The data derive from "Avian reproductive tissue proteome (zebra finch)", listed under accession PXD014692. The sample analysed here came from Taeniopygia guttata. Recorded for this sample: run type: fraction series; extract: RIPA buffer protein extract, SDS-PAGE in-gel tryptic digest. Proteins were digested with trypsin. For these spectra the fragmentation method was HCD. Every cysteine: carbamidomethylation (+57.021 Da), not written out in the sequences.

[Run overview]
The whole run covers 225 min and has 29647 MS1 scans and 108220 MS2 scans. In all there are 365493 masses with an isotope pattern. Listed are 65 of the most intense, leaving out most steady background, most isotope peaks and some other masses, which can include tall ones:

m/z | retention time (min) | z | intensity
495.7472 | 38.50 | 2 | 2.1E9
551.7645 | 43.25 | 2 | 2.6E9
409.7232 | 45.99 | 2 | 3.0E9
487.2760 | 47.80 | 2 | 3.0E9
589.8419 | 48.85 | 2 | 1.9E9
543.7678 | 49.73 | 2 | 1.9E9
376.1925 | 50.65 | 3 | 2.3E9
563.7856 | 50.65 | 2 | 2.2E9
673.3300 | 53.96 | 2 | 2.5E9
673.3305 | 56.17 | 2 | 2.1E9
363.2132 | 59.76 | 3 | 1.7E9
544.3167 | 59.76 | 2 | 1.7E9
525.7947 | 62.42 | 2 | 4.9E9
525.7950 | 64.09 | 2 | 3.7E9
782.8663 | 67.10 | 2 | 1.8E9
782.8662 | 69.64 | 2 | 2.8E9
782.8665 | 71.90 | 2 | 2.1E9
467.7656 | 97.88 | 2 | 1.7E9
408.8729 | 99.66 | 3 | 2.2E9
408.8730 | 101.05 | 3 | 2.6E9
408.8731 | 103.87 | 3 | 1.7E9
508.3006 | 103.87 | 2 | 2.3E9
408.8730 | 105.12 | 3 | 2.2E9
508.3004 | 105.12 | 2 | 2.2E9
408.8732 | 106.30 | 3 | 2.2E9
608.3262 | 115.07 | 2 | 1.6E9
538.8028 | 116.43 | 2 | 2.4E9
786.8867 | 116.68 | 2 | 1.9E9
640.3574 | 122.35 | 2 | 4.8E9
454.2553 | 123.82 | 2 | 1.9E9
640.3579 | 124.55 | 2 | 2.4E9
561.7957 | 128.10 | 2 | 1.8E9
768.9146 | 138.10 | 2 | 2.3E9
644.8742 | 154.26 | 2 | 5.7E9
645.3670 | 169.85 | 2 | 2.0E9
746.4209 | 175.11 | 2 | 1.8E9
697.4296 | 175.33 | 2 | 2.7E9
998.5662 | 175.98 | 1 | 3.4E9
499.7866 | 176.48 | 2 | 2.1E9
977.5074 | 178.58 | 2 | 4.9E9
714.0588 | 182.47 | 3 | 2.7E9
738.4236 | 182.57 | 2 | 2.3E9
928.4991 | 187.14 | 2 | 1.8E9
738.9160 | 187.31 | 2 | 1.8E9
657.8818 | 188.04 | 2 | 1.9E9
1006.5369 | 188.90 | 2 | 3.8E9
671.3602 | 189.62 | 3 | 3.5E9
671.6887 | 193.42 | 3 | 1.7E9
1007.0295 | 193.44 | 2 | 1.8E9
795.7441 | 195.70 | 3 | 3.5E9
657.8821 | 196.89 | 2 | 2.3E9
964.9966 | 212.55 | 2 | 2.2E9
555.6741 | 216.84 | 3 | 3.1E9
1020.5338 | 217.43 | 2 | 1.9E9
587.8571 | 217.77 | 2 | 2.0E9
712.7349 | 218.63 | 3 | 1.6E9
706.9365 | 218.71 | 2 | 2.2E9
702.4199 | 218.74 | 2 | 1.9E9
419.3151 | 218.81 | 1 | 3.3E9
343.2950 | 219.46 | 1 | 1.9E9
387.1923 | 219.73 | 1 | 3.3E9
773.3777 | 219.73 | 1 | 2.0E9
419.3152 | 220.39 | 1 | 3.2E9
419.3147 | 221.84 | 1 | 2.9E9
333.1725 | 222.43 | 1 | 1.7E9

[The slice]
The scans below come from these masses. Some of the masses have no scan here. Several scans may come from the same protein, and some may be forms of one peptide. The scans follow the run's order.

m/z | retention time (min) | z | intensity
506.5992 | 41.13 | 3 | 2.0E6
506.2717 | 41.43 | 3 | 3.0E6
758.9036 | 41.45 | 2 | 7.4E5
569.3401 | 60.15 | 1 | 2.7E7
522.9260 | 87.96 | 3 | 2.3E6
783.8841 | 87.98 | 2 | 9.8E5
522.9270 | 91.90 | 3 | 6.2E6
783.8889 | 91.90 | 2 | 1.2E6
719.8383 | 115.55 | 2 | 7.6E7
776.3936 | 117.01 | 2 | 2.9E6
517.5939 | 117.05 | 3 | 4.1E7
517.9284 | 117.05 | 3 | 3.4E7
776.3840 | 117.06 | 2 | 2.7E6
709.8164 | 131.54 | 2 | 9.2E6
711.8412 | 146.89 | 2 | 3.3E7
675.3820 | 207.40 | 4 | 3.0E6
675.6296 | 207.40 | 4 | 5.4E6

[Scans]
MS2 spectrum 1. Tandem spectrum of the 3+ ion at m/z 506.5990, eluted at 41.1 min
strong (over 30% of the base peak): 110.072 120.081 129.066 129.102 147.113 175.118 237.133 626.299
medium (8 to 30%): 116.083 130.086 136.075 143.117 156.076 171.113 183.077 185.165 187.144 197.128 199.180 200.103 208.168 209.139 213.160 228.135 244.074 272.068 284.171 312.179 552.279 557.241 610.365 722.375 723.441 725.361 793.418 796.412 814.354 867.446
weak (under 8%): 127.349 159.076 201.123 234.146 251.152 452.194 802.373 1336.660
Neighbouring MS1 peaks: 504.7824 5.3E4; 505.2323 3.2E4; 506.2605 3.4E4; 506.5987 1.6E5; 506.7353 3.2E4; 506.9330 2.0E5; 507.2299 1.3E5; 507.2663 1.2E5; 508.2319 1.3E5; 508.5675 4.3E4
Ion assignments:
110.072: immonium H
175.118: y1
209.139: a2
228.135: int. AVG
237.133: b2
312.179: y2
552.279: b5
626.299: y5
722.375: b7
725.361: y6
793.418: b8
796.412: y7
867.446: y8
Shortlist:
- HVLN[+0.9840]SVAAVGQEHR - fairly high

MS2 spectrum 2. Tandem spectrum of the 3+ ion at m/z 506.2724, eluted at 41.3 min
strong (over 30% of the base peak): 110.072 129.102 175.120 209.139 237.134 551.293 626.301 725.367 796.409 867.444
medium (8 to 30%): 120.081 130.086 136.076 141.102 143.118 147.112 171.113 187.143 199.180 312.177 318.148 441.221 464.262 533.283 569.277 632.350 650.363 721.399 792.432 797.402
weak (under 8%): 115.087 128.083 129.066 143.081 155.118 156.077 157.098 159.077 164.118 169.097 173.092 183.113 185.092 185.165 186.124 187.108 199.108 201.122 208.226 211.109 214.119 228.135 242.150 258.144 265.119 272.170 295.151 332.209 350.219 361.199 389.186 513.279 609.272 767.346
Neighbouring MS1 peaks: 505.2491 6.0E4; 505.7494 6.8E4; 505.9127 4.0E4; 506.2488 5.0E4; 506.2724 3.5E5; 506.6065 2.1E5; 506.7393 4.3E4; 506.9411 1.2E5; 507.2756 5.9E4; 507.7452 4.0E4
Against scan 1, the neutral mass is about 0.98 Da lighter. Shared peaks include that scan's b2, y1, y2, y5, y6, y7 and y8. Moved by the same mass: that scan's b5 to 551.293, b7 to 721.399, b8 to 792.432.
Ion assignments:
110.072: immonium H
115.087: int. AA-CO
129.102: int. VG-CO
143.081: int. AA
143.118: int. VA-CO
157.098: int. VG
169.097: int. SV-H2O
171.113: int. VA
175.120: y1
187.108: int. SV
209.139: a2
228.135: int. LN
237.134: b2
242.150: int. VAA
258.144: int. SVA
295.151: y2-NH3
312.177: y2
332.209: b3-H2O
350.219: b3
361.199: b7++
441.221: y3
464.262: b4
533.283: b5-H2O
551.293: b5
569.277: y4
609.272: y5-NH3
626.301: y5
632.350: b6-H2O
650.363: b6
721.399: b7
725.367: y6
792.432: b8
796.409: y7
867.444: y8
Shortlist:
- HVLNSVAAVGQEHR - high

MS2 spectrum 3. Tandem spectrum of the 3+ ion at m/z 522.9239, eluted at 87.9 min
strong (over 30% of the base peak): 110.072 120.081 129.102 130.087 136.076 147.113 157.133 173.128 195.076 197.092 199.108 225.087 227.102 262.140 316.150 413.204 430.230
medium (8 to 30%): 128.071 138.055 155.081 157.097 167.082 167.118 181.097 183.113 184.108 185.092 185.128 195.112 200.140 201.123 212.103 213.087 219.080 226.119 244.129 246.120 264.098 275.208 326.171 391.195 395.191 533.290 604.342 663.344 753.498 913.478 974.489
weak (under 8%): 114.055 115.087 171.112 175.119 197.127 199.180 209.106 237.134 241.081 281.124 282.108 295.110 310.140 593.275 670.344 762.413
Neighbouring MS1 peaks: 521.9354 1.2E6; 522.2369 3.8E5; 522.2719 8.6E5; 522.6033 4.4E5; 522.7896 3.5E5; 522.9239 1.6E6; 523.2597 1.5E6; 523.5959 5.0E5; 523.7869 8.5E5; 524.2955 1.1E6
Ion assignments:
120.081: immonium F
129.102: y1-H2O
130.087: y1-NH3
147.113: y1
157.133: a2
167.118: b2-H2O
185.128: b2
275.208: y2
593.275: b5
663.344: y5
762.413: y6
974.489: y8
Shortlist:
- LAM[+15.9949]FNPDVSWDKK - high

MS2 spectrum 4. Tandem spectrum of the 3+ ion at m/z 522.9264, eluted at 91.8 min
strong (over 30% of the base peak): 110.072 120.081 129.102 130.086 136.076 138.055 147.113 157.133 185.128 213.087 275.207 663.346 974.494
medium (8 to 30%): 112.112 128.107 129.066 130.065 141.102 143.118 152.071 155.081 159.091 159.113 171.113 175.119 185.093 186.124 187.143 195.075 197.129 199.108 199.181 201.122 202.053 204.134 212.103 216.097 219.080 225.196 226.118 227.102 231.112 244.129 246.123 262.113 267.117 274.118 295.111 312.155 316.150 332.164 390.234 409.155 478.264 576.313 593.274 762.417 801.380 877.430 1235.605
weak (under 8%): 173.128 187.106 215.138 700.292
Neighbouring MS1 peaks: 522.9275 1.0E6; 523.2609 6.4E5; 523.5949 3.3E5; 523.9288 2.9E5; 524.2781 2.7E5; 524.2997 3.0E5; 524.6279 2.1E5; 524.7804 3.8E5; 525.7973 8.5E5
The same precursor as scan 3, but 4 min later. The peaks in common include scan 3's b2, b5, y1, y2, y5, y6 and y8.
Ion assignments:
120.081: immonium F
129.102: y1-H2O
130.086: y1-NH3
147.113: y1
157.133: a2
159.091: immonium W
185.128: b2
187.106: y3-NH3++
275.207: y2
312.155: int. PDV
332.164: b3
390.234: y3
409.155: int. M[+15.9949]FN
576.313: y4
593.274: b5
663.346: y5
700.292: int. PDVSWD
762.417: y6
974.494: y8
1235.605: y10
Shortlist:
- LAM[+15.9949]FNPDVSWDKK - high

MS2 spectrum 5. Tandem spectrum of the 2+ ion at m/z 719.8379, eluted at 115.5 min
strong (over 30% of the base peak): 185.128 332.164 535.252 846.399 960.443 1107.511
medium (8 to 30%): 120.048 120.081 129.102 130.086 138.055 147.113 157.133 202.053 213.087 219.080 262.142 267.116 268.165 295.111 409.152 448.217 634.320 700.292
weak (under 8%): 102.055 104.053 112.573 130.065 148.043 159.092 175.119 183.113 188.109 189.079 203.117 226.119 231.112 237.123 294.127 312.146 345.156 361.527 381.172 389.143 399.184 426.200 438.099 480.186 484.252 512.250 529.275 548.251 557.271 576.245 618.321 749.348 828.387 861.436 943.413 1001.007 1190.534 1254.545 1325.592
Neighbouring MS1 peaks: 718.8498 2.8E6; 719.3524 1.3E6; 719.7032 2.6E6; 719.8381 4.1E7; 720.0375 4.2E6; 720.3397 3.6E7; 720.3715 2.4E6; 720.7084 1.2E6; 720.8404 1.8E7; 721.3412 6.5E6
Relative to scan 3, the neutral mass is about 128.09 Da lighter. Shared peaks include scan 3's b2 and y1. Shifted by that mass: that scan's y5 to 535.252 (y4 here), y6 to 634.320 (y5 here), y8 to 846.399 (y7 here).
Ion assignments:
104.053: immonium M
120.081: immonium F
129.102: y1-H2O
130.086: y1-NH3
147.113: y1
157.133: a2
159.092: immonium W
185.128: b2
213.087: int. PD
219.080: int. AM[+15.9949]
262.142: y2
267.116: int. M[+15.9949]F-CO
268.165: b3-CH4SO
295.111: int. M[+15.9949]F
332.164: b3
389.143: int. SWD
399.184: int. PDVS
409.152: int. M[+15.9949]FN
426.200: int. NPDV
448.217: y3
529.275: b5-CH4SO
535.252: y4
576.245: b5-NH3
634.320: y5
700.292: int. PDVSWD
749.348: y6
828.387: y7-H2O
846.399: y7
943.413: y8-NH3
960.443: y8
1107.511: y9
1254.545: y10
1325.592: y11
Shortlist:
- LAM[+15.9949]FNPDVSWDK - high

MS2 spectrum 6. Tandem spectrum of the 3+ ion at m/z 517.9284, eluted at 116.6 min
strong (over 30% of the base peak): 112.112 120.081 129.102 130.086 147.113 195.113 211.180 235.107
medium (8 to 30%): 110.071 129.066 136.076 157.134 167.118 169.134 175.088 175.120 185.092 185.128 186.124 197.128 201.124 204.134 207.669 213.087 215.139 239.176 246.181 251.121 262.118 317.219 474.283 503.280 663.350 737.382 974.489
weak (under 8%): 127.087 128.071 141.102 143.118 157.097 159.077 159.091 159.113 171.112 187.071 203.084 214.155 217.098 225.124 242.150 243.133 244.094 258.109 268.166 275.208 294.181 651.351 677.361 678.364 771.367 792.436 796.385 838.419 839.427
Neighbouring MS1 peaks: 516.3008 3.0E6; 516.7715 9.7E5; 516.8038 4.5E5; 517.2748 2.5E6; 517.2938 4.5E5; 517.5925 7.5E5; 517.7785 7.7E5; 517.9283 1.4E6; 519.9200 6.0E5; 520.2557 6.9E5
Ion assignments:
120.081: immonium F
129.102: y1-H2O
130.086: y1-NH3
147.113: y1
157.134: a2
159.091: immonium W
167.118: b2-H2O
185.128: b2
275.208: y2
663.350: y5
974.489: y8
Shortlist:
- LAMFNPDVSWDKK picked at isotope +1 - medium

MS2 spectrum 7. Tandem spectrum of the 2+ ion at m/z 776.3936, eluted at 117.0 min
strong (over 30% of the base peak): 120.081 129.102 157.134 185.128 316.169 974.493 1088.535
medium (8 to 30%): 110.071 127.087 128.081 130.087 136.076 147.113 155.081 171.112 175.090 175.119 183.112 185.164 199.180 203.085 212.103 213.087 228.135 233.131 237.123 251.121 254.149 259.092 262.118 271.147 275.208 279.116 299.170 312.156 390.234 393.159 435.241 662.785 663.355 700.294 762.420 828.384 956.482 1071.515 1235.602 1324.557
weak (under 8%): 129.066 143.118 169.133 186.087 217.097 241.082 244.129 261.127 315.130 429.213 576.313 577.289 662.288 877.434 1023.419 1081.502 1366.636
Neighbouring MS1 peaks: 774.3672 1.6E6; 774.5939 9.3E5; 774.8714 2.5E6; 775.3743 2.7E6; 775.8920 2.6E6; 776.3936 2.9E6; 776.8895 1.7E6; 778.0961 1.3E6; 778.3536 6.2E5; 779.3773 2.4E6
Ion assignments:
120.081: immonium F
129.102: y1-H2O
130.087: y1-NH3
147.113: y1
157.134: a2
175.090: int. AM-CO
185.128: b2
203.085: int. AM
212.103: int. NP
213.087: int. PD
244.129: int. DK
251.121: int. MF-CO
262.118: int. FN
275.208: y2
279.116: int. MF
312.156: int. PDV
316.169: b3
390.234: y3
393.159: int. MFN
576.313: y4
700.294: int. PDVSWD
762.420: y6
877.434: y7
956.482: y8-H2O
974.493: y8
1071.515: y9-NH3
1088.535: y9
1235.602: y10
1366.636: y11
Shortlist:
- LAMFNPDVSWDKK picked at isotope +1 - high

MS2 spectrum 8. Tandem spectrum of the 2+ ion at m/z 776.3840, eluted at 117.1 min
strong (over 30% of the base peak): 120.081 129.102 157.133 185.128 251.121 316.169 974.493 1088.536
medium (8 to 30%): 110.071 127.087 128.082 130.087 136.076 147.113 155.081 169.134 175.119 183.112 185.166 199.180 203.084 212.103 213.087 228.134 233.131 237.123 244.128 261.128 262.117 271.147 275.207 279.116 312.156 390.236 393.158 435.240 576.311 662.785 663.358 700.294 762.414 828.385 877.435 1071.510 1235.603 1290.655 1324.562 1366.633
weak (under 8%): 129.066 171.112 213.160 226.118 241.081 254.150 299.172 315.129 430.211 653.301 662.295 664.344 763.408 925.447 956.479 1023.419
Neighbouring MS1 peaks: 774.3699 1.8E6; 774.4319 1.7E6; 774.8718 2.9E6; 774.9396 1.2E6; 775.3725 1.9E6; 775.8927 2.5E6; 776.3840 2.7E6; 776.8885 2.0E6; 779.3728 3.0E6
Ion assignments:
120.081: immonium F
129.102: y1-H2O
130.087: y1-NH3
147.113: y1
157.133: a2
185.128: b2
203.084: int. AM
212.103: int. NP
213.087: int. PD
244.128: int. DK
251.121: int. MF-CO
262.117: int. FN
275.207: y2
279.116: int. MF
312.156: int. PDV
316.169: b3
390.236: y3
393.158: int. MFN
430.211: int. WDK
576.311: y4
700.294: int. PDVSWD
762.414: y6
877.435: y7
956.479: y8-H2O
974.493: y8
1071.510: y9-NH3
1088.536: y9
1235.603: y10
1366.633: y11
Shortlist:
- LAMFNPDVSWDKK picked at isotope +1 - high

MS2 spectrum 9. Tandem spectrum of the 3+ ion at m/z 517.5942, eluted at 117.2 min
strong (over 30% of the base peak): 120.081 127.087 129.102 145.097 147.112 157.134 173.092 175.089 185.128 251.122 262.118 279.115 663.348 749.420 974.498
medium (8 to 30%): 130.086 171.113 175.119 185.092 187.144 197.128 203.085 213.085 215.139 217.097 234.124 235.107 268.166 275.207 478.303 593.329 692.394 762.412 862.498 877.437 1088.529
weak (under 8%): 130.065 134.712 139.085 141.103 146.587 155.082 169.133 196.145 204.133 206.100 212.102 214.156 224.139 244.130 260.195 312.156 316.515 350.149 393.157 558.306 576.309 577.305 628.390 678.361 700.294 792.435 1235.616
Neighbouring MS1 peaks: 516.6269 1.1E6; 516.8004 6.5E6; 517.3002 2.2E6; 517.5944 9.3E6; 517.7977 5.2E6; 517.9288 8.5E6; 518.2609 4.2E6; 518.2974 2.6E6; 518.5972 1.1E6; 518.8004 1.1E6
Compared with scan 3, this peptide measures about 15.99 Da lighter. Recurring here: scan 3's b2, y1, y2, y5, y6 and y8.
Ion assignments:
120.081: immonium F
129.102: y1-H2O
130.086: y1-NH3
147.112: y1
157.134: a2
185.128: b2
275.207: y2
312.156: int. PDV
350.149: int. AMF
393.157: int. MFN
558.306: y4-H2O
576.309: y4
663.348: y5
700.294: int. PDVSWD
762.412: y6
877.437: y7
974.498: y8
1088.529: y9
1235.616: y10
Shortlist:
- LAMFNPDVSWDKK - high

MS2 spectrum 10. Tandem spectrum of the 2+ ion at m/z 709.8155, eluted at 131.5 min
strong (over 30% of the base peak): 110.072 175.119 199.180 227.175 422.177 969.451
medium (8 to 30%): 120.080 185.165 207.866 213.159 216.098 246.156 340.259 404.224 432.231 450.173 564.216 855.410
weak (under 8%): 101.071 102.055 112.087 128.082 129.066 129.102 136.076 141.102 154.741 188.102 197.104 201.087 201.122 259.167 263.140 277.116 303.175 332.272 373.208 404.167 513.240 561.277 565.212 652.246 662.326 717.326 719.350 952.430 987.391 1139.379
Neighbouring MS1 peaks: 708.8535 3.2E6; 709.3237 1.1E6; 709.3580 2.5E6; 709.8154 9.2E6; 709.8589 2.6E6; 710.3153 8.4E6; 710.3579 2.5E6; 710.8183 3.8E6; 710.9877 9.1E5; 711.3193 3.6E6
Ion assignments:
101.071: immonium Q
102.055: immonium E
110.072: immonium H
112.087: immonium R-NH3
120.080: immonium F
175.119: y1
246.156: y2
277.116: int. FE
422.177: a4
432.231: y3
450.173: b4
561.277: y4
564.216: b5
855.410: y6
952.430: y7-NH3
969.451: y7
987.391: b8
Shortlist:
- [-17.0265]-QNSHNFFEWAR - high

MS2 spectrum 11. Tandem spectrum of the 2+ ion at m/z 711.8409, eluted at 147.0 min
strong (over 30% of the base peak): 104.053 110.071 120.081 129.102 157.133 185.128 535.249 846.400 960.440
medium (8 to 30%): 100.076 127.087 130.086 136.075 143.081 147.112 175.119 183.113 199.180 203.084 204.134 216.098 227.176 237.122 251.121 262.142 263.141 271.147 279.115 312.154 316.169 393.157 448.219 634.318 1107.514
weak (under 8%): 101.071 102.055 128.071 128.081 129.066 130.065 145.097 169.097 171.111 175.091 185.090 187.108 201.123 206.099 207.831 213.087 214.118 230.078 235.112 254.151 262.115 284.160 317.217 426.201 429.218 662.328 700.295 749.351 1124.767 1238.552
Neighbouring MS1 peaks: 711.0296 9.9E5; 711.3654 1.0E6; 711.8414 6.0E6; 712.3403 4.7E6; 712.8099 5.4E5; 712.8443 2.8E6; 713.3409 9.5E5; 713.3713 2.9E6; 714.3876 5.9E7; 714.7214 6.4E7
Compared with scan 5, this peptide measures about 15.99 Da lighter. Shared peaks include that scan's y2, y3, y4, y5, y6, y7, y8 and y9. Shifted by that mass: that scan's b3 to 316.169, y10 to 1238.552.
Ion assignments:
104.053: immonium M
120.081: immonium F
129.102: y1-H2O
130.086: y1-NH3
147.112: y1
157.133: a2
169.097: int. VS-H2O
175.091: int. AM-CO
185.090: int. PD-CO
185.128: b2
187.108: int. VS
203.084: int. AM
213.087: int. PD
251.121: int. MF-CO
262.142: y2
279.115: int. MF
312.154: int. PDV
316.169: b3
393.157: int. MFN
426.201: int. NPDV
448.219: y3
535.249: y4
634.318: y5
700.295: int. PDVSWD
749.351: y6
846.400: y7
960.440: y8
1107.514: y9
1238.552: y10
Shortlist:
- LAMFNPDVSWDK - high

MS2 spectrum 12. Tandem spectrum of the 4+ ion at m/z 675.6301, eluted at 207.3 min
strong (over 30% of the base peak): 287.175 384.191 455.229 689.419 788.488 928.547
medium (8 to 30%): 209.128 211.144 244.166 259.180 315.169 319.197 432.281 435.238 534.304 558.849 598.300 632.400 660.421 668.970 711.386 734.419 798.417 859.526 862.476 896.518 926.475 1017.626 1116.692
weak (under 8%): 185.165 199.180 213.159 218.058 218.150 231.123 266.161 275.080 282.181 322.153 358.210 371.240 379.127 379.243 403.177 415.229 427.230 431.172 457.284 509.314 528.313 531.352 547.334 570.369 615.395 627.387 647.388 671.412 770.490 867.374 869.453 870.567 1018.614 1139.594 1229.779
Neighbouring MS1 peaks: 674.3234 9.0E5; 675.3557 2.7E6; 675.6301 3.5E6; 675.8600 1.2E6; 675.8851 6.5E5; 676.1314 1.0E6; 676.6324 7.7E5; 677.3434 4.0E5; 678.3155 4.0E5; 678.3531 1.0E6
Ion assignments:
266.161: b2
275.080: int. GCG
282.181: int. PAL
322.153: y2
358.210: int. PLF
371.240: y3-CH4SO
379.243: b7++
435.238: y3
455.229: y8-NH3++
457.284: int. PLFV
509.314: b9++
534.304: y4-CH4SO
547.334: b5
558.849: b10++
570.369: int. PLFVI
598.300: y4
615.395: b11++
647.388: y5-CH4SO
660.421: b6
711.386: y5
734.419: y6-CH4SO
798.417: y6
862.476: y8-CH4SO
869.453: y7
870.567: b8
926.475: y8
1017.626: b9
1116.692: b10
1139.594: y11
1229.779: b11
Shortlist:
- KHPALIPLFVIIGCGGVGASLYLM[+15.9949]R picked at isotope +1 - high

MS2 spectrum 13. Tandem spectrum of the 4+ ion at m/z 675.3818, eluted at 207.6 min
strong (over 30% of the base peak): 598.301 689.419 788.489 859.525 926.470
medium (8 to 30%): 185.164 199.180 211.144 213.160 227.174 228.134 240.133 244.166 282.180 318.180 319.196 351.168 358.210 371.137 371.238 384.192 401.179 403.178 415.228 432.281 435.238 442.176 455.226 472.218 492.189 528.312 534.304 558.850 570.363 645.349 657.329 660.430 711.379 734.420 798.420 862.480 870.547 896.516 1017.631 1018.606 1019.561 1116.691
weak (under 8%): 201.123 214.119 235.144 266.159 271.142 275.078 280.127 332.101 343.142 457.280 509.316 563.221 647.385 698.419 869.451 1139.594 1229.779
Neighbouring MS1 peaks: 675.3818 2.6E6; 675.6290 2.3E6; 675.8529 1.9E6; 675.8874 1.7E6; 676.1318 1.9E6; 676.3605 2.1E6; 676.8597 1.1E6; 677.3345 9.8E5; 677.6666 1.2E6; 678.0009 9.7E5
Ion assignments:
214.119: int. GGV
228.134: int. VGA
266.159: b2
271.142: int. GGVG
282.180: int. PAL
332.101: int. GCGG
358.210: int. PLF
371.238: y3-CH4SO
435.238: y3
455.226: y8-NH3++
457.280: int. PLFV
509.316: b9++
534.304: y4-CH4SO
558.850: b10++
570.363: int. PLFVI
598.301: y4
647.385: y5-CH4SO
660.430: b6
711.379: y5
734.420: y6-CH4SO
798.420: y6
862.480: y8-CH4SO
869.451: y7
870.547: b8
926.470: y8
1017.631: b9
1116.691: b10
1139.594: y11
1229.779: b11
Shortlist:
- KHPALIPLFVIIGCGGVGASLYLM[+15.9949]R - high

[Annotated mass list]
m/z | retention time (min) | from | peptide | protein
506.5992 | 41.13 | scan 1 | HVLN[+0.9840]SVAAVGQEHR | TEX36
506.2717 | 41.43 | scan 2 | HVLNSVAAVGQEHR | TEX36
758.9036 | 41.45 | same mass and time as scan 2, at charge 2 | HVLNSVAAVGQEHR | TEX36
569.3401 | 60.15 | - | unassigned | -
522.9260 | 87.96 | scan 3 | LAM[+15.9949]FNPDVSWDKK | Cytochrome c oxidase subunit NDUFA4 (B5G3T0)
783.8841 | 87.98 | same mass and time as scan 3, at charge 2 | LAM[+15.9949]FNPDVSWDKK | Cytochrome c oxidase subunit NDUFA4 (B5G3T0)
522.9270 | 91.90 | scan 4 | LAM[+15.9949]FNPDVSWDKK | Cytochrome c oxidase subunit NDUFA4 (B5G3T0)
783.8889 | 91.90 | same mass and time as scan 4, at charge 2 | LAM[+15.9949]FNPDVSWDKK | Cytochrome c oxidase subunit NDUFA4 (B5G3T0)
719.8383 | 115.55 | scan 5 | LAM[+15.9949]FNPDVSWDK | Cytochrome c oxidase subunit NDUFA4 (B5G3T0)
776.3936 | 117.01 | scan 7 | LAMFNPDVSWDKK picked at isotope +1 | Cytochrome c oxidase subunit NDUFA4 (B5G3T0)
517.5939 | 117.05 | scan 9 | LAMFNPDVSWDKK | Cytochrome c oxidase subunit NDUFA4 (B5G3T0)
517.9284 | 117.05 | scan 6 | LAMFNPDVSWDKK picked at isotope +1 (uncertain) | Cytochrome c oxidase subunit NDUFA4 (B5G3T0), if the peptide is right
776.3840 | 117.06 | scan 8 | LAMFNPDVSWDKK picked at isotope +1 | Cytochrome c oxidase subunit NDUFA4 (B5G3T0)
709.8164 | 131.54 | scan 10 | [-17.0265]-QNSHNFFEWAR | TEX36
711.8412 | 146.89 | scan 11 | LAMFNPDVSWDK | Cytochrome c oxidase subunit NDUFA4 (B5G3T0)
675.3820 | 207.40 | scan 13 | KHPALIPLFVIIGCGGVGASLYLM[+15.9949]R | Cytochrome c oxidase subunit NDUFA4 (B5G3T0)
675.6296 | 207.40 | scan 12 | KHPALIPLFVIIGCGGVGASLYLM[+15.9949]R picked at isotope +1 | Cytochrome c oxidase subunit NDUFA4 (B5G3T0)

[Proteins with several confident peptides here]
- Scans 1, 2 and 10: 2 peptides of Domain of unknown function with conserved HDNR motif domain-containing protein (TEX36, H1A1F1). These scans cover residues 117-130 and 181-191 of its 245 residues.
- Scans 3, 4, 5, 7, 8, 9, 11, 12 and 13: 3 peptides of Cytochrome c oxidase subunit NDUFA4 (B5G3T0). These scans cover residues 12-49 of its 83 residues. Scan 6 may belong here too.